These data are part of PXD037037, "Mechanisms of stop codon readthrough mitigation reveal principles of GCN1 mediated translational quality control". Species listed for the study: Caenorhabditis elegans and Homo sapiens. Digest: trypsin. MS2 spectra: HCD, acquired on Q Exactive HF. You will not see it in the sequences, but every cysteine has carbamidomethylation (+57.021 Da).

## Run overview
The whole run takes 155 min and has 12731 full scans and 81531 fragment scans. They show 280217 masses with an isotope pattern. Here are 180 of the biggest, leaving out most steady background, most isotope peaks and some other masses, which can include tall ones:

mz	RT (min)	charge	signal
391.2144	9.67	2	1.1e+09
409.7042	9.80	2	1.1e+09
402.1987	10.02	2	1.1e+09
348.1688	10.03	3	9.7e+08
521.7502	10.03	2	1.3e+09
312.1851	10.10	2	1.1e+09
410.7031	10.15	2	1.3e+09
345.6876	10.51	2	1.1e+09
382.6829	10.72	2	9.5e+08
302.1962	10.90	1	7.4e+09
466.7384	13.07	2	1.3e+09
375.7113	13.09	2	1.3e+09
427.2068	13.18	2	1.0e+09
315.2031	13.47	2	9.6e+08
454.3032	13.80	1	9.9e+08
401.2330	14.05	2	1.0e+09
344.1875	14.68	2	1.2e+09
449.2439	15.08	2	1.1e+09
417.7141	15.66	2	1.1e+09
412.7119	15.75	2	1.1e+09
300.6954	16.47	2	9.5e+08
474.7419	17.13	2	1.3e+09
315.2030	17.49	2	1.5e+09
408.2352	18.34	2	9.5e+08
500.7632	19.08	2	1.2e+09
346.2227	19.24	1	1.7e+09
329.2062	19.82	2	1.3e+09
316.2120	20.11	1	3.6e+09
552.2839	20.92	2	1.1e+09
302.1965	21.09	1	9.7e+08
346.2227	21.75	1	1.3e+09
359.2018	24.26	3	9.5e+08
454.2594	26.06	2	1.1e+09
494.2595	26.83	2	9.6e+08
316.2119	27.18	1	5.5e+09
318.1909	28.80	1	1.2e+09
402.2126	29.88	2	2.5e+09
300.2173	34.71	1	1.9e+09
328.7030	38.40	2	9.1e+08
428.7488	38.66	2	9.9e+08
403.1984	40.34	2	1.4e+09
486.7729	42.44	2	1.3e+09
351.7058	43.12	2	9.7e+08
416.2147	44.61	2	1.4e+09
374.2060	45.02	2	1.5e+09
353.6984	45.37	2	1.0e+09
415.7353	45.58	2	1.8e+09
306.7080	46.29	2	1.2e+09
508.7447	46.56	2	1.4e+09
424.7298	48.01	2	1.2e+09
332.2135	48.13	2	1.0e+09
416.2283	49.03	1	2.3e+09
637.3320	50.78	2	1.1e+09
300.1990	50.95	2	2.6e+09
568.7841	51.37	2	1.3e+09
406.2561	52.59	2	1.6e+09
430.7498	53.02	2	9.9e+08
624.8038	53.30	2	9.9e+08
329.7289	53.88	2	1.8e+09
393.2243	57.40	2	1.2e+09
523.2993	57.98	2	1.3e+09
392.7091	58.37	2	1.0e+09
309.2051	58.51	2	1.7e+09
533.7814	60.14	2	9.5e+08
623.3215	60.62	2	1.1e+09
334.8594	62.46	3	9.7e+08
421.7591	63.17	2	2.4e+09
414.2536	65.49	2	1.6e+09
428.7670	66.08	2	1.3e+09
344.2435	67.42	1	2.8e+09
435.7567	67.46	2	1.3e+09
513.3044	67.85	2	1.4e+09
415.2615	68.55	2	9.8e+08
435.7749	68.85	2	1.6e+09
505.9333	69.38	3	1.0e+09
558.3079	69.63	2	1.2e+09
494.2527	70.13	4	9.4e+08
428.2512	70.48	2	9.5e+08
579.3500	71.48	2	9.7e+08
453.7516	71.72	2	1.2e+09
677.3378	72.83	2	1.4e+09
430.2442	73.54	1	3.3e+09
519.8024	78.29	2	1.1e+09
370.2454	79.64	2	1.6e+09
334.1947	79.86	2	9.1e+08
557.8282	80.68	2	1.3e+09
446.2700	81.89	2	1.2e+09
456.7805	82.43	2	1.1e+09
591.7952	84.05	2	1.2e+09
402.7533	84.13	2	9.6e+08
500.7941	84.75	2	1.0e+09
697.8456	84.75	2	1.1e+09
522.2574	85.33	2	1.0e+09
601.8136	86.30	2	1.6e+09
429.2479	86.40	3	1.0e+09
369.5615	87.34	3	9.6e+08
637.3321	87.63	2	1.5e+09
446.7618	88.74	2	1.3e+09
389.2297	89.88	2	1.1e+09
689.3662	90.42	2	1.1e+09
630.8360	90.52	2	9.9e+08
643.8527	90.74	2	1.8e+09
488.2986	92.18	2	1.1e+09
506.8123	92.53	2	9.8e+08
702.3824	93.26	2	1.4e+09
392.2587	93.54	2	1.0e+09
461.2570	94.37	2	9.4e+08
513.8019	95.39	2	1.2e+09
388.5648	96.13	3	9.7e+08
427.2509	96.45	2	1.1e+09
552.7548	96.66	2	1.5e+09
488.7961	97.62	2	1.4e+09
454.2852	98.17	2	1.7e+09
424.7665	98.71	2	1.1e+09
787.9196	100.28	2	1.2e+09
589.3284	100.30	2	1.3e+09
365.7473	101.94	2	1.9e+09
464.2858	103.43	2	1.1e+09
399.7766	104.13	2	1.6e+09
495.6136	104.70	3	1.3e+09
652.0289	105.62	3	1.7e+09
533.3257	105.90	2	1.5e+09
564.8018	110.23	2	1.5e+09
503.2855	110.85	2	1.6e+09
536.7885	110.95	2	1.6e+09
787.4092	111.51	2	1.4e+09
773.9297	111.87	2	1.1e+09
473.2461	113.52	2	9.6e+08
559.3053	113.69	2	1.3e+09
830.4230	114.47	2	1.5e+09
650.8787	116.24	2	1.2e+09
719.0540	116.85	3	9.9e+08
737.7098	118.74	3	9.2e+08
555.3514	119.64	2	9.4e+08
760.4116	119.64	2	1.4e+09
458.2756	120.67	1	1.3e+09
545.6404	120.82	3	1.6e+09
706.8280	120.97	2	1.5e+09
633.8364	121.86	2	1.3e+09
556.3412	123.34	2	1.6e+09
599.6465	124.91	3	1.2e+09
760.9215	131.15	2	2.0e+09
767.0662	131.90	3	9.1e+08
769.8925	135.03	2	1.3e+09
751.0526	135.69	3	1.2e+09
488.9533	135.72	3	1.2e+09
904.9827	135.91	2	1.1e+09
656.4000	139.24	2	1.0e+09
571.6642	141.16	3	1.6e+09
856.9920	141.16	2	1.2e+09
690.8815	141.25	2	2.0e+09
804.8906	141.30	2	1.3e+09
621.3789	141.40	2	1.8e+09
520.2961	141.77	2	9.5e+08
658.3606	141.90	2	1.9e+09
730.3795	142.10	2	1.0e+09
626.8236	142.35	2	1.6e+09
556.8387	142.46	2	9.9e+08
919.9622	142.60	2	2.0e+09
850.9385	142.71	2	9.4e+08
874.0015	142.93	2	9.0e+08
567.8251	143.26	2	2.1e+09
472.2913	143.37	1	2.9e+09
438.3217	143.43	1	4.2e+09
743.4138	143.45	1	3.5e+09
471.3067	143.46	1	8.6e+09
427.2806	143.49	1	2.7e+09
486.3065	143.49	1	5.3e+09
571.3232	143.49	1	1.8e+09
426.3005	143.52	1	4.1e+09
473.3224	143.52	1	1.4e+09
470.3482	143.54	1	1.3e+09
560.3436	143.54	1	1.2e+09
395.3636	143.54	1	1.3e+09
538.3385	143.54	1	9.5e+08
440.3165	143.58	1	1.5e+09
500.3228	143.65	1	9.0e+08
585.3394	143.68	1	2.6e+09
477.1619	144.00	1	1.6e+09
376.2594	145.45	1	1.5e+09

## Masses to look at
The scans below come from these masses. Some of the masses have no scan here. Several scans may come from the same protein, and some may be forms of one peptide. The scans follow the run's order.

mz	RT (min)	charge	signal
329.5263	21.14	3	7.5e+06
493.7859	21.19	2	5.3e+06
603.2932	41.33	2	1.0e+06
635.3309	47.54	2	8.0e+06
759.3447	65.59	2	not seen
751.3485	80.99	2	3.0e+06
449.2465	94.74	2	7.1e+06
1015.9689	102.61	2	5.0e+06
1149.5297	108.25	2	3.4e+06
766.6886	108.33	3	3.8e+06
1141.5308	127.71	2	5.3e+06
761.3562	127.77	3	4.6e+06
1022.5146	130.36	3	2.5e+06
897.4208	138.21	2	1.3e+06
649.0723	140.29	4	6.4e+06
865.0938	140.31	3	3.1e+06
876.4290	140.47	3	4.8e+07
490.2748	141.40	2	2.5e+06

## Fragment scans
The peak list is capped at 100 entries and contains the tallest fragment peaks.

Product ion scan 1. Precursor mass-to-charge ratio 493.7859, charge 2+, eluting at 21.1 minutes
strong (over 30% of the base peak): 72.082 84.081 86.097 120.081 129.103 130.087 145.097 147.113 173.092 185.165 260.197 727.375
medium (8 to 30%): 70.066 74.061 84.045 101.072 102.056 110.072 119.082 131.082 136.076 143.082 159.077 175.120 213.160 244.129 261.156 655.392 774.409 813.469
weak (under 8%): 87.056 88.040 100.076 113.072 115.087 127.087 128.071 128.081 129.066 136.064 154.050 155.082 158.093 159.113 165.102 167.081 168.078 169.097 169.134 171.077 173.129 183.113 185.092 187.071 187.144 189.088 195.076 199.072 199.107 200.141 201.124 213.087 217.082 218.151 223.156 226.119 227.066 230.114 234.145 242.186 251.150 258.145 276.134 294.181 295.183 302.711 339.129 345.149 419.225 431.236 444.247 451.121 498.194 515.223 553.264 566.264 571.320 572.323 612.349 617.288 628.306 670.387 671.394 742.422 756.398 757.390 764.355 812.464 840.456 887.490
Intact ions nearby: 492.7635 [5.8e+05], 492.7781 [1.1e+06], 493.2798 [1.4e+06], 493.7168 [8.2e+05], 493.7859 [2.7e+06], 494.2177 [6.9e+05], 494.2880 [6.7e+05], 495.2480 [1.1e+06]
Interpretation: VINREDIK
Conf.: 0.95
Alternative assignments: none in contention
Assigned peaks:
147.113  y1
260.197  y2
774.409  y6
887.490  y7
444.247  y7^2
213.160  b2
612.349  b5
727.375  b6
840.456  b7
129.103  y1-18
130.087  y1-17
242.186  y2-18
756.398  y6-18
757.390  y6-17
185.165  a2
812.464  a7
515.223  internal NRED
72.082  immonium V
84.045  immonium E-18
84.081  immonium K-17
86.097  immonium L/I
87.056  immonium N
88.040  immonium D
102.056  immonium E

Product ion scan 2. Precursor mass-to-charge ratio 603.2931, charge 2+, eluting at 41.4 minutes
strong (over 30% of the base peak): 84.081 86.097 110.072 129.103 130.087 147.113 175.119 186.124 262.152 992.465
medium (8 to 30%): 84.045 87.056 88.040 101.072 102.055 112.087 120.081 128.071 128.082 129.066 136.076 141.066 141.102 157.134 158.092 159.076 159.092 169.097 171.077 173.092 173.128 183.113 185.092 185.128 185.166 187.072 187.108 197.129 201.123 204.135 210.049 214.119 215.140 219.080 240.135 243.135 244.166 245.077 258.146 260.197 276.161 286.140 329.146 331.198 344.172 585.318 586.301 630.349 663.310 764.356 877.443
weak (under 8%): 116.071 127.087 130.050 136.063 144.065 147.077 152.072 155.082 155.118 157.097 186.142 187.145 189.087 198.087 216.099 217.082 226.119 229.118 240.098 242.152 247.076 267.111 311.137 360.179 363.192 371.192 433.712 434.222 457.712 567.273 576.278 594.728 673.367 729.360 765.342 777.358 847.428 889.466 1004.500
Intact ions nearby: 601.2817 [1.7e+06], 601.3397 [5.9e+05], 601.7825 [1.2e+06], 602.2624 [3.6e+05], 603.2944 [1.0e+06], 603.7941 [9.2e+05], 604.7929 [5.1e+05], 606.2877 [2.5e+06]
Interpretation: NVDLTSQADSR
Conf.: 0.99
Alternative assignments: none in contention
Assigned peaks:
175.119  y1
262.152  y2
576.278  y5
663.310  y6
764.356  y7
877.443  y8
992.465  y9
214.119  b2
329.146  b3
158.092  y1-17
311.137  b3-18
87.056  a1
186.124  a2
84.045  immonium Q-17
86.097  immonium L/I
88.040  immonium D
101.072  immonium Q
112.087  immonium R-17

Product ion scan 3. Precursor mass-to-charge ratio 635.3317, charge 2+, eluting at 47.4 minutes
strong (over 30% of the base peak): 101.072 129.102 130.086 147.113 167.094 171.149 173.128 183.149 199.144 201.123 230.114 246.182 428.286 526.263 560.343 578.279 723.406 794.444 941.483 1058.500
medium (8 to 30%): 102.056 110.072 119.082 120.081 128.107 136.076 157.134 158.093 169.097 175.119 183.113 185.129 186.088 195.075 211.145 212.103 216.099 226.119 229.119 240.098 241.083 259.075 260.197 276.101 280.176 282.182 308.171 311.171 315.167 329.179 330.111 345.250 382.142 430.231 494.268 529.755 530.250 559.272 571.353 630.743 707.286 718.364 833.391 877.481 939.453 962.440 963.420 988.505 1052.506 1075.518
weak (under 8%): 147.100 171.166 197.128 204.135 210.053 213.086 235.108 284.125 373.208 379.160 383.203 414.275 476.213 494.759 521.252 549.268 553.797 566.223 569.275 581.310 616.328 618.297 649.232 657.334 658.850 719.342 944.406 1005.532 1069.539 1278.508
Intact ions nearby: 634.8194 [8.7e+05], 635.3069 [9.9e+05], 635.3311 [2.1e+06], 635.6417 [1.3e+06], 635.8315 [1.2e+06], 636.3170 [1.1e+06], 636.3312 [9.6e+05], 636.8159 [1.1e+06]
Interpretation: VTQM[Oxidation]AYSQVVK
Conf.: 0.99
Alternative assignments: none in contention
Assigned peaks:
147.113  y1
246.182  y2
345.250  y3
560.343  y5
723.406  y6
794.444  y7
941.483  y8
1069.539  y9
201.123  b2
329.179  b3
476.213  b4
129.102  y1-18
130.086  y1-17
877.481  y8-64
1005.532  y9-64
1052.506  y9-17
526.263  y9-18^2
183.113  b2-18
311.171  b3-18
173.128  a2
315.167  internal SQV
379.160  internal YSQ
382.142  internal M[Oxidation]AY
101.072  immonium Q
136.076  immonium Y

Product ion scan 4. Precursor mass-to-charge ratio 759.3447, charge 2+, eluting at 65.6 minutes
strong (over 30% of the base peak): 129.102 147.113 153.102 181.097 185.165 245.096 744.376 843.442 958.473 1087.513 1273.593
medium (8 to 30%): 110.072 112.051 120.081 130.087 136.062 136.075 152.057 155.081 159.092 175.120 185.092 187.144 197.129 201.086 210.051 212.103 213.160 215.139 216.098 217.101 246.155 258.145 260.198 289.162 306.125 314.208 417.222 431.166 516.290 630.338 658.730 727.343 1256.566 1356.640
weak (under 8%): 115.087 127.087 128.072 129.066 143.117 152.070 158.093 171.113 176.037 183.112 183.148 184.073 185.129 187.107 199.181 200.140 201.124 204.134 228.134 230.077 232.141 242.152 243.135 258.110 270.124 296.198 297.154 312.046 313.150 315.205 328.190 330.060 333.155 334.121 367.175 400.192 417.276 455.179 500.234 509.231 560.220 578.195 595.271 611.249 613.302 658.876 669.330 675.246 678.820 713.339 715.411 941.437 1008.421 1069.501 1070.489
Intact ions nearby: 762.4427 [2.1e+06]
Interpretation: PM[Oxidation]WEDVNNVQGGR
Conf.: 0.85
Alternative assignments: P[Oxidation]MWEDVNNVQGGR 0.15
The doubt is over which residue is modified.
Assigned peaks under the best match:
175.120  y1
232.141  y2
289.162  y3
417.222  y4
516.290  y5
630.338  y6
744.376  y7
843.442  y8
958.473  y9
1087.513  y10
1273.593  y11
245.096  b2
560.220  b4
675.246  b5
158.093  y1-17
400.192  y4-17
613.302  y6-17
727.343  y7-17
941.437  y9-17
1069.501  y10-18
1070.489  y10-17
1256.566  y11-17
1356.640  y12-64
181.097  b2-64
367.175  b3-64
611.249  b5-64
217.101  a2
200.140  internal VQ-28
228.134  internal VQ
334.121  internal M[Oxidation]W
578.195  internal M[Oxidation]WED
159.092  immonium W

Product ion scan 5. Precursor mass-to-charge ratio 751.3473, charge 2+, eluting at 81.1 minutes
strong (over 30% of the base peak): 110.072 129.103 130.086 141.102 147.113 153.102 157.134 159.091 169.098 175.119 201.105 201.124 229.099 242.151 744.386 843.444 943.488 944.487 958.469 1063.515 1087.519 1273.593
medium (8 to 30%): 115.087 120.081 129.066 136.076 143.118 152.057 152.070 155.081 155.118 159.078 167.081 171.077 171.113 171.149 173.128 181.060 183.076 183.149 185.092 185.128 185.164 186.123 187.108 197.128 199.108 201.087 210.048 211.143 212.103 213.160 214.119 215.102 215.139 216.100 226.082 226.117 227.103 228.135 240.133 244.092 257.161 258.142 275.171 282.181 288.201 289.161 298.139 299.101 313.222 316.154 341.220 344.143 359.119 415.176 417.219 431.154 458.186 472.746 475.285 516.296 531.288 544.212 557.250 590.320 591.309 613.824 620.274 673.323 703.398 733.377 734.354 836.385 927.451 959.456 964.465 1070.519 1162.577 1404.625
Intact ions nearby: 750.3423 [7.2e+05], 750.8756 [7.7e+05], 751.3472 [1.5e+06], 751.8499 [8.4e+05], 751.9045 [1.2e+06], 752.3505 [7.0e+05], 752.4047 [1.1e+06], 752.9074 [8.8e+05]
Compared with scan 4, the neutral mass is about 15.99 Da lighter. Shared peaks include scan 4's y3, y4, y5, y7, y8, y9, y10 and y11. Moved by the same mass: scan 4's b2 to 229.099, b4 to 544.212.
Interpretation: PMWEDVNNVQGGR
Conf.: 0.99
Alternative assignments: none in contention
Assigned peaks:
175.119  y1
289.161  y3
417.219  y4
516.296  y5
744.386  y7
843.444  y8
958.469  y9
1087.519  y10
1273.593  y11
1404.625  y12
229.099  b2
415.176  b3
544.212  b4
201.105  a2
344.143  internal EDV
431.154  internal WED
458.186  internal EDVN
159.091  immonium W

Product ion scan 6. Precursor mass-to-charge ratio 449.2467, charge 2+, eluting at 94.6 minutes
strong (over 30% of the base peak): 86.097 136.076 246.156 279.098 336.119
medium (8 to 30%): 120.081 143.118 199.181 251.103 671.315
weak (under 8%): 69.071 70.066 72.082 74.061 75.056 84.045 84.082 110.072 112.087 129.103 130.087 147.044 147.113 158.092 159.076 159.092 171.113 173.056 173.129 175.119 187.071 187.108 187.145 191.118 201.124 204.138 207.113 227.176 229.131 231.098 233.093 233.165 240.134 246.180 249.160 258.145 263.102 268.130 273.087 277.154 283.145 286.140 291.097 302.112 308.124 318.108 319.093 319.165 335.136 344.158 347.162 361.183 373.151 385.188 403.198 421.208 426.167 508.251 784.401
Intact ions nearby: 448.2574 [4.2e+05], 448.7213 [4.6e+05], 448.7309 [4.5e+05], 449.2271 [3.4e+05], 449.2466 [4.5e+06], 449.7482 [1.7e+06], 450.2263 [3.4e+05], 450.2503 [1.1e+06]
Interpretation: LLYFDAR
Conf.: 0.99
Alternative assignments: none in contention
Assigned peaks:
175.119  y1
246.156  y2
361.183  y3
508.251  y4
671.315  y5
784.401  y6
227.176  b2
158.092  y1-17
229.131  y2-17
344.158  y3-17
199.181  a2
159.076  internal DA-28
187.071  internal DA
249.160  internal LY-28
263.102  internal FD
277.154  internal LY
426.167  internal YFD
86.097  immonium L/I
112.087  immonium R-17
120.081  immonium F
136.076  immonium Y

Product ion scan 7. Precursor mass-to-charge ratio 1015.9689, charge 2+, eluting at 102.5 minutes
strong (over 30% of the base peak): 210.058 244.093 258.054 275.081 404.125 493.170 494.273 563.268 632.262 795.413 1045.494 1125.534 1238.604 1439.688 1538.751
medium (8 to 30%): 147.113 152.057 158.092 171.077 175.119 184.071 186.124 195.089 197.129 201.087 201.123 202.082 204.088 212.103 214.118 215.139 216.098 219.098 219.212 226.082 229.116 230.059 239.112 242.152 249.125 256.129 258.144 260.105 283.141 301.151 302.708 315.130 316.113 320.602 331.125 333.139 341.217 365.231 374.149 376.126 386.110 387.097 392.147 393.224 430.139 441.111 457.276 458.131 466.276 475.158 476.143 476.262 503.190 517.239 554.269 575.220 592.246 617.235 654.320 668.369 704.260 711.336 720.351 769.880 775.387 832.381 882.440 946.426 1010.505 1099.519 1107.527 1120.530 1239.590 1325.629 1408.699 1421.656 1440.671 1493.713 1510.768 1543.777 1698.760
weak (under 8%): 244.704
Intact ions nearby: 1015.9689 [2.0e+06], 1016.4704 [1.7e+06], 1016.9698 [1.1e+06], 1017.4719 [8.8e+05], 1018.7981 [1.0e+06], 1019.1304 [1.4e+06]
Interpretation: LAAHTPGFSGADISNVCNEA
Conf.: 0.99
Alternative assignments: none in contention
Assigned peaks:
219.098  y2
333.139  y3
493.170  y4
592.246  y5
393.224  b4
494.273  b5
795.413  b8
882.440  b9
1010.505  b11
1125.534  b12
563.268  b12^2
1238.604  b13
1325.629  b14
1439.688  b15
720.351  b15^2
1538.751  b16
769.880  b16^2
1698.760  b17
201.087  y2-18
315.130  y3-18
316.113  y3-17
475.158  y4-18
476.143  y4-17
575.220  y5-17
476.262  b5-18
1107.527  b12-18
554.269  b12-18^2
654.320  b14-18^2
1421.656  b15-18
711.336  b15-18^2
365.231  a4
466.276  a5
1510.768  a16
216.098  internal SGA
244.093  internal GAD
256.129  internal TPG
283.141  internal SNV-18
301.151  internal SNV
331.125  internal SGAD
374.149  internal NVC
386.110  internal CNE-18
404.125  internal CNE
503.190  internal VCNE
517.239  internal PGFSGA

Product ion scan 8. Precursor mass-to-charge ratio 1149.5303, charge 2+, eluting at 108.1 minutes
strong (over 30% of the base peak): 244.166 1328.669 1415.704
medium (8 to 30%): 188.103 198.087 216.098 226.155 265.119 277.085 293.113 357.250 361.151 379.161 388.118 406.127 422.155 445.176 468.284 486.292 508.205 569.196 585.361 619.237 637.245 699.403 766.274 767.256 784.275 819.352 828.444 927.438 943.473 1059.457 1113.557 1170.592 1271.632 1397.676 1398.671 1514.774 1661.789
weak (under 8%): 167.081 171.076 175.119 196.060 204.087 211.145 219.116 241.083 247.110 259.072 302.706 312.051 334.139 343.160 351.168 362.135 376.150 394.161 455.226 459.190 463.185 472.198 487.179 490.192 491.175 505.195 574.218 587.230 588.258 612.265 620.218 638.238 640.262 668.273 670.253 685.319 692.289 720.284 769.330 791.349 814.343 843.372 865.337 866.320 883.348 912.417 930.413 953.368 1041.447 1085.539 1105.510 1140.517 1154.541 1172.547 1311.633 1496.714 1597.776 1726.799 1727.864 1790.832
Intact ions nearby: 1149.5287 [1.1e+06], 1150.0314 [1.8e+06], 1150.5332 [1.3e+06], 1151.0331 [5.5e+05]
Interpretation: NTYEEM[Oxidation]VSGTGGLDENVELPK
Conf.: 0.99
Alternative assignments: none in contention
Assigned peaks:
244.166  y2
357.250  y3
486.292  y4
585.361  y5
699.403  y6
828.444  y7
943.473  y8
1170.592  y11
1271.632  y12
1328.669  y13
1415.704  y14
1514.774  y15
1661.789  y16
1790.832  y17
216.098  b2
379.161  b3
508.205  b4
637.245  b5
784.275  b6
883.348  b7
226.155  y2-18
468.284  y4-18
1311.633  y13-17
1397.676  y14-18
1398.671  y14-17
198.087  b2-18
361.151  b3-18
362.135  b3-17
490.192  b4-18
491.175  b4-17
619.237  b5-18
620.218  b5-17
720.284  b6-64
766.274  b6-18
767.256  b6-17
819.352  b7-64
865.337  b7-18
866.320  b7-17
953.368  b8-17
188.103  a2
351.168  a3
1140.517  precursor-18^2
211.145  internal LP
219.116  internal M[Oxidation]V-28
247.110  internal M[Oxidation]V
259.072  internal EM[Oxidation]-18
265.119  internal TY
277.085  internal EM[Oxidation]
293.113  internal YE
343.160  internal ENV
376.150  internal TYE-18
388.118  internal EEM[Oxidation]-18
394.161  internal TYE
406.127  internal EEM[Oxidation]
422.155  internal YEE
463.185  internal EM[Oxidation]VS
505.195  internal EEM[Oxidation]V

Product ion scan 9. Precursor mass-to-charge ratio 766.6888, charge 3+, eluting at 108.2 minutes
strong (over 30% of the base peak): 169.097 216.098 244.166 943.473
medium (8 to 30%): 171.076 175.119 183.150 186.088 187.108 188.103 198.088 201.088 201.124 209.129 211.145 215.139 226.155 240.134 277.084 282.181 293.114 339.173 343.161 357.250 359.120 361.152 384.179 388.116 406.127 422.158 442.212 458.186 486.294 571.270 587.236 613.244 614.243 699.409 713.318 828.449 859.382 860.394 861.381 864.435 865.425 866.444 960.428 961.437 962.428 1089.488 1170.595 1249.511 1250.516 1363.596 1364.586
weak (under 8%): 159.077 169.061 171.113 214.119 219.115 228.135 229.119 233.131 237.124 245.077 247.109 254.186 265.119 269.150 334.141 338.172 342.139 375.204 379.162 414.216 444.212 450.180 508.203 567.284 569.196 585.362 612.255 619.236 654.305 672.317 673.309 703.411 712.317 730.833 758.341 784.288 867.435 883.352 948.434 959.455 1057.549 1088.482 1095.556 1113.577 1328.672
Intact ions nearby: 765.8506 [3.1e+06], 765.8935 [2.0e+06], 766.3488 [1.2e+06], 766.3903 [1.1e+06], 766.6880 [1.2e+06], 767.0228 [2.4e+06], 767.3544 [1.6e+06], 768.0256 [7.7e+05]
The same neutral mass as scan 8, in a different charge state and at about the same time. The peaks in common include scan 8's y3, y4, y5, y6, y7, y8, y11 and y13.
Interpretation: NTYEEM[Oxidation]VSGTGGLDENVELPK
Conf.: 0.99
Alternative assignments: none in contention
Assigned peaks:
244.166  y2
357.250  y3
486.294  y4
585.362  y5
699.409  y6
828.449  y7
943.473  y8
1113.577  y10
1170.595  y11
1328.672  y13
216.098  b2
379.162  b3
508.203  b4
784.288  b6
883.352  b7
226.155  y2-18
198.088  b2-18
361.152  b3-18
619.236  b5-18
188.103  a2
228.135  internal GGL
334.141  internal M[Oxidation]VS
343.161  internal ENV
359.120  internal DEN
388.116  internal EEM[Oxidation]-18
406.127  internal EEM[Oxidation]
422.158  internal YEE
458.186  internal DENV
569.196  internal YEEM[Oxidation]

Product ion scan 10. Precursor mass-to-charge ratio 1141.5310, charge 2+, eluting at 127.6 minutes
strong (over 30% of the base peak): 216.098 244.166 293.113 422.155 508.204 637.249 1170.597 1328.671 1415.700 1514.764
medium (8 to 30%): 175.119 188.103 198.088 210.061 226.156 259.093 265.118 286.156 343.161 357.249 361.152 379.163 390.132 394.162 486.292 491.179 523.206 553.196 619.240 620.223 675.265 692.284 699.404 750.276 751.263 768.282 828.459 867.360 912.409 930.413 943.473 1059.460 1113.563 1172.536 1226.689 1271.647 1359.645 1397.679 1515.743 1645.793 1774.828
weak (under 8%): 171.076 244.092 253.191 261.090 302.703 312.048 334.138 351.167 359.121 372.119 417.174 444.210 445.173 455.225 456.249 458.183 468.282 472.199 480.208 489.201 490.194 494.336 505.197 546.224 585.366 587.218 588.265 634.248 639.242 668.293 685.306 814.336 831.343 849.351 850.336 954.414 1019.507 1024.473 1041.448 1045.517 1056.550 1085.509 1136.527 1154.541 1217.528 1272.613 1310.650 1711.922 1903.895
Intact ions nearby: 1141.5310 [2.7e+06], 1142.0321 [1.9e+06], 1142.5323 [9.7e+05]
Against scan 9, this peptide measures about 16.00 Da lighter. Recurring here: that scan's y4, y5, y6, y7, y8, y10, y11 and y13. Moved by the same mass: scan 9's b6 to 768.282, b7 to 867.360.
Interpretation: NTYEEMVSGTGGLDENVELPK
Conf.: 0.99
Alternative assignments: none in contention
Assigned peaks:
244.166  y2
357.249  y3
486.292  y4
585.366  y5
699.404  y6
828.459  y7
943.473  y8
1056.550  y9
1113.563  y10
1170.597  y11
1271.647  y12
1328.671  y13
1415.700  y14
1514.764  y15
1645.793  y16
1774.828  y17
1903.895  y18
216.098  b2
379.163  b3
508.204  b4
637.249  b5
768.282  b6
867.360  b7
226.156  y2-18
468.282  y4-18
1310.650  y13-18
1397.679  y14-18
198.088  b2-18
361.152  b3-18
490.194  b4-18
491.179  b4-17
619.240  b5-18
620.223  b5-17
750.276  b6-18
751.263  b6-17
849.351  b7-18
850.336  b7-17
188.103  a2
351.167  a3
480.208  a4
244.092  internal EN
259.093  internal EE
261.090  internal EM
265.118  internal TY
293.113  internal YE
343.161  internal ENV
359.121  internal DEN
390.132  internal EEM
394.162  internal TYE
422.155  internal YEE
489.201  internal EEMV
523.206  internal TYEE
553.196  internal YEEM

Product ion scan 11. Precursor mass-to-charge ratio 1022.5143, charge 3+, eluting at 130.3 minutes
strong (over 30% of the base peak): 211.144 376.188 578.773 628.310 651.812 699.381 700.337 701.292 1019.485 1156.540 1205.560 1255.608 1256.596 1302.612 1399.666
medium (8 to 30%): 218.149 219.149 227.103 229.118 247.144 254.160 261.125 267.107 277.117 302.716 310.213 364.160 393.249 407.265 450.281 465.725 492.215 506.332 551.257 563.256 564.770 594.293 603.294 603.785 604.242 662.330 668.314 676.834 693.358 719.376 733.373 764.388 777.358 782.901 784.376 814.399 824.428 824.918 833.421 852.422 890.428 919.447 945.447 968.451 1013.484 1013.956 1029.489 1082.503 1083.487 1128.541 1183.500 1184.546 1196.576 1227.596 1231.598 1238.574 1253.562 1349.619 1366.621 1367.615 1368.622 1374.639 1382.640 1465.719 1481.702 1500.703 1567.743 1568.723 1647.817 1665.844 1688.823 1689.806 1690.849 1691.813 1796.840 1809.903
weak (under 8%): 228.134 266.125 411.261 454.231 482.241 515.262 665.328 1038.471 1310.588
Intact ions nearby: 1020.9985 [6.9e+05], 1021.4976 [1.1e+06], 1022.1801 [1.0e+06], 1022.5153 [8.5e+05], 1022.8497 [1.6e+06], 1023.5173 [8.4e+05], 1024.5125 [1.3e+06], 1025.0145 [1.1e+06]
Interpretation: PEHQAVDIEHVPIVTPPPYMDPANAQAK with an M+1 precursor
Conf.: 0.99
Alternative assignments: none in contention
Assigned peaks:
218.149  y2
699.381  y7
814.399  y8
945.447  y9
1205.560  y11
603.294  y11^2
1302.612  y12
651.812  y12^2
1399.666  y13
700.337  y13^2
1500.703  y14
1809.903  y17
227.103  b2
364.160  b3
492.215  b4
563.256  b5
662.330  b6
777.358  b7
890.428  b8
1019.485  b9
1156.540  b10
578.773  b10^2
1255.608  b11
628.310  b11^2
676.834  b12^2
1465.719  b13
733.373  b13^2
782.901  b14^2
1665.844  b15
833.421  b15^2
1382.640  y13-17
1238.574  b11-17
668.314  b12-17^2
1647.817  b15-18
824.428  b15-18^2
824.918  b15-17^2
1128.541  a10
211.144  internal PI
229.118  internal DI
261.125  internal PY
266.125  internal HQ
267.107  internal EH
310.213  internal VPI
411.261  internal PIVT
604.242  internal PPYMD
701.292  internal PPPYMD

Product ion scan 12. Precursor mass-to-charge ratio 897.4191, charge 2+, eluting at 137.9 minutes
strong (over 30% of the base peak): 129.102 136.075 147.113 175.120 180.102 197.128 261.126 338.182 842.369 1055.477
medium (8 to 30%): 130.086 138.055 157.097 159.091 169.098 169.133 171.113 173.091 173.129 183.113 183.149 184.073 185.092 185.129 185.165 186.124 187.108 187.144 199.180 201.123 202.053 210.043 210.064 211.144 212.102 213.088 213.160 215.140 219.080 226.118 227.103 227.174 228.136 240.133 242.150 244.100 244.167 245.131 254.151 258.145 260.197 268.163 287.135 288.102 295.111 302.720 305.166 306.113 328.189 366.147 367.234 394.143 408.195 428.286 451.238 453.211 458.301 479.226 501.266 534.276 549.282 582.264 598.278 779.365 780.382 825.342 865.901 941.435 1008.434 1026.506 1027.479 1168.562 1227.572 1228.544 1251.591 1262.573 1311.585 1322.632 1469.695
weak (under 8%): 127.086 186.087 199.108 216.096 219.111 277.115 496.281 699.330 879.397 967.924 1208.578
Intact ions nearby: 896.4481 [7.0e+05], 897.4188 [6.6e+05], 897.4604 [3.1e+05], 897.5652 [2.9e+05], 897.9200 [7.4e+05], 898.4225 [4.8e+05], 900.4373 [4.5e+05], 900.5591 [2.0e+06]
Interpretation: IM[Oxidation]FAM[Oxidation]LNVPYEDYR
Conf.: 0.99
Alternative assignments: none in contention
Assigned peaks:
175.120  y1
338.182  y2
453.211  y3
842.369  y6
941.435  y7
1055.477  y8
1168.562  y9
261.126  b2
408.195  b3
825.342  y6-17
1251.591  y10-64
1322.632  y11-64
1469.695  y12-64
197.128  b2-64
366.147  internal M[Oxidation]FA
136.075  immonium Y

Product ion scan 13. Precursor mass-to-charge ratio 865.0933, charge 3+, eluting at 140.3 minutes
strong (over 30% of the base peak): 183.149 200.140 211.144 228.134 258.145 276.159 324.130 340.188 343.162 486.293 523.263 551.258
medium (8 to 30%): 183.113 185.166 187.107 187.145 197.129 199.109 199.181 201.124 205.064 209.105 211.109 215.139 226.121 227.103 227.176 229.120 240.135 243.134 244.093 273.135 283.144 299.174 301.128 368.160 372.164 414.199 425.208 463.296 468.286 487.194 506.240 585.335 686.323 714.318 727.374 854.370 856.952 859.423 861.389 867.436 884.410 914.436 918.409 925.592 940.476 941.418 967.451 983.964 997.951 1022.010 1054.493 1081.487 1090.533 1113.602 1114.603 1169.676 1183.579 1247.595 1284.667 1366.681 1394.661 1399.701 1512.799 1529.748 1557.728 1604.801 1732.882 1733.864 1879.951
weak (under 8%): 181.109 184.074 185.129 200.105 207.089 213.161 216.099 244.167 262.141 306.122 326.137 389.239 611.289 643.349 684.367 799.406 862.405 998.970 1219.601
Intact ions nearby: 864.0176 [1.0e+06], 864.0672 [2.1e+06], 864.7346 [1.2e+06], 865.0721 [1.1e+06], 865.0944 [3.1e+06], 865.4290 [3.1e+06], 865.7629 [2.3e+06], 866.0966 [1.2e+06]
Interpretation: NIDAHYFGYLDDEDGRLIPLEK
Conf.: 0.99
Alternative assignments: none in contention
Assigned peaks:
276.159  y2
389.239  y3
486.293  y4
925.592  y8
463.296  y8^2
585.335  y10^2
1284.667  y11
1399.701  y12
1512.799  y13
1732.882  y15
1879.951  y16
940.476  y16^2
1022.010  y17^2
1090.533  y18^2
1183.579  y20^2
228.134  b2
343.162  b3
414.199  b4
551.258  b5
714.318  b6
861.389  b7
918.409  b8
1081.487  b9
941.418  b16^2
997.951  b17^2
1054.493  b18^2
258.145  y2-18
468.286  y4-18
211.109  b2-17
326.137  b3-17
200.140  a2
523.263  a5
686.323  a6
859.423  precursor-17^3
181.109  internal AH-28
183.149  internal IP-28
199.181  internal LI-28
201.124  internal ID-28
209.105  internal AH
211.144  internal IP
215.139  internal LE-28
227.176  internal LI
229.120  internal ID
243.134  internal LE
273.135  internal HY-28
301.128  internal HY
324.130  internal DAH
340.188  internal PLE
368.160  internal YFG
487.194  internal DAHY

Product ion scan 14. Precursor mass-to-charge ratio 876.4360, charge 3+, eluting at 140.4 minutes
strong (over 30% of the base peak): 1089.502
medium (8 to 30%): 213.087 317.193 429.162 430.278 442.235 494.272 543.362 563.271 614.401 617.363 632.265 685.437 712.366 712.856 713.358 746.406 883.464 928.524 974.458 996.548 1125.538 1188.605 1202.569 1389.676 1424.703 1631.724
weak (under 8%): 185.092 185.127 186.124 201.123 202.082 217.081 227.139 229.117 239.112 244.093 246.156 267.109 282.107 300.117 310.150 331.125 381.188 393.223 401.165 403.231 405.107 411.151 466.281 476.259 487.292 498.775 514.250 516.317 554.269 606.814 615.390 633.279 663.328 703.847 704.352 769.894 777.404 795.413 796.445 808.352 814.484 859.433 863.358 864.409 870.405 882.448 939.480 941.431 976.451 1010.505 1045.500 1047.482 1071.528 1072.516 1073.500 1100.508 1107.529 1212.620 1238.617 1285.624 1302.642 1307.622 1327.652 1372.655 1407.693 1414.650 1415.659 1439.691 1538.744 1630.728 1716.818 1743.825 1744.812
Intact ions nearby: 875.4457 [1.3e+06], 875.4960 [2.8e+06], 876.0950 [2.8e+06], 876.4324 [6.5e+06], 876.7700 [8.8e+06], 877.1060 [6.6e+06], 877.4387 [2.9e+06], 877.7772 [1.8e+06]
Compared with scan 7, the neutral mass is about 596.36 Da heavier. Shared peaks include scan 7's b8, b9, b11, b12, b12^2, b13, b15 and b16. Shifted by that mass: scan 7's y5 to 1188.605 (y11 here).
Interpretation: LAAHTPGFSGADISNVCN[Deamidated]EAALIAAR
Conf.: 0.95
Alternative assignments: none in contention
Assigned peaks:
246.156  y2
317.193  y3
430.278  y4
543.362  y5
614.401  y6
685.437  y7
814.484  y8
1188.605  y11
1302.642  y12
1389.676  y13
185.127  b2
393.223  b4
494.272  b5
795.413  b8
882.448  b9
1010.505  b11
1125.538  b12
563.271  b12^2
1238.617  b13
663.328  b14^2
1439.691  b15
1538.744  b16
1071.528  y10-18
1072.516  y10-17
1285.624  y12-17
1372.655  y13-17
476.259  b5-18
777.404  b8-18
1107.529  b12-18
554.269  b12-18^2
466.281  a5
244.093  internal GAD
310.150  internal AHT
331.125  internal SGAD
381.188  internal AAHT
405.107  internal CN[Deamidated]E

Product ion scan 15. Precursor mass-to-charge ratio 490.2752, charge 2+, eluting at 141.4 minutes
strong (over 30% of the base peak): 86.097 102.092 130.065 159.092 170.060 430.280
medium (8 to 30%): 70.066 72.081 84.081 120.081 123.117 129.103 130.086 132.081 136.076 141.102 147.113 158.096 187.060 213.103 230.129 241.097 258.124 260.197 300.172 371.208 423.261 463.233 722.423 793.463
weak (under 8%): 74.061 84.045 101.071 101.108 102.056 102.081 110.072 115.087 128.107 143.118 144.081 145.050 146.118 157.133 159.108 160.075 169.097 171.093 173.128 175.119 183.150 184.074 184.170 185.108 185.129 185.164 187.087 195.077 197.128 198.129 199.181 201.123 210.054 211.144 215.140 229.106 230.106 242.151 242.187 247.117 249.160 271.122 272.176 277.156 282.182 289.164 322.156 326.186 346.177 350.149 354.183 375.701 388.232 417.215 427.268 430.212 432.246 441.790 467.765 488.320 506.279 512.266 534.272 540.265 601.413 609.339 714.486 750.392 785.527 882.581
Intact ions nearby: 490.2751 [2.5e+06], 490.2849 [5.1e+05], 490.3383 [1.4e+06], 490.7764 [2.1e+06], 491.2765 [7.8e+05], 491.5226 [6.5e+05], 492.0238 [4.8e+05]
Interpretation: WALWYLK
Conf.: 0.99
Alternative assignments: none in contention
Assigned peaks:
147.113  y1
260.197  y2
423.261  y3
609.339  y4
722.423  y5
793.463  y6
258.124  b2
371.208  b3
129.103  y1-18
130.086  y1-17
242.187  y2-18
230.129  a2
463.233  internal LWY
534.272  internal ALWY
84.081  immonium K-17
86.097  immonium L/I
101.108  immonium K
136.076  immonium Y
159.092  immonium W

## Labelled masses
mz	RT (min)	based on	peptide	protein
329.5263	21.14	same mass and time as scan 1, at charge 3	VINREDIK	spg-7
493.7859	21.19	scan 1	VINREDIK	spg-7
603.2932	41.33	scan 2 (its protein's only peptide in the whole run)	NVDLTSQADSR	cyb-3 (rests on one peptide)
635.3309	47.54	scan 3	VTQM[Oxidation]AYSQVVK	spg-7
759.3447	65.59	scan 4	PM[Oxidation]WEDVNNVQGGR (site uncertain)	ife-3
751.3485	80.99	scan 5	PMWEDVNNVQGGR	ife-3
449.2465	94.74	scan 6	LLYFDAR	gst-4
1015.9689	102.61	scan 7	LAAHTPGFSGADISNVCNEA	spg-7
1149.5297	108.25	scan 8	NTYEEM[Oxidation]VSGTGGLDENVELPK	spg-7
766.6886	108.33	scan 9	NTYEEM[Oxidation]VSGTGGLDENVELPK	spg-7
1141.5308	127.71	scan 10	NTYEEMVSGTGGLDENVELPK	spg-7
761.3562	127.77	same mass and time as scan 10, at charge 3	NTYEEMVSGTGGLDENVELPK	spg-7
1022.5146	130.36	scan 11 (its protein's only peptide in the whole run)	PEHQAVDIEHVPIVTPPPYMDPANAQAK with an M+1 precursor	LITAF domain-containing protein (F5GUG4) (rests on one peptide)
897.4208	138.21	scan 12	IM[Oxidation]FAM[Oxidation]LNVPYEDYR	gst-4
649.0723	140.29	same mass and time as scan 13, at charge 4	NIDAHYFGYLDDEDGRLIPLEK	isy-1
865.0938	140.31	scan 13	NIDAHYFGYLDDEDGRLIPLEK	isy-1
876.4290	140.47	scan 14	LAAHTPGFSGADISNVCN[Deamidated]EAALIAAR	spg-7
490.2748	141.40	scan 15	WALWYLK	ife-3

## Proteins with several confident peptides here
- Scans 1, 3, 7, 8, 9, 10 and 14: 5 peptides of AFG3-like protein spg-7 (spg-7, Q9N3T5). These scans cover residues 282-289, 494-519, 638-648 and 739-759 of its 782 residues.
- Scans 4, 5 and 15: 2 peptides of Eukaryotic translation initiation factor 4E-3 (ife-3, O61955). These scans cover residues 38-44 and 95-107 of its 251 residues.
- Scans 6 and 12: 2 peptides of Glutathione S-transferase 4 (gst-4, Q21355). These scans cover residues 6-12 and 20-33 of its 207 residues.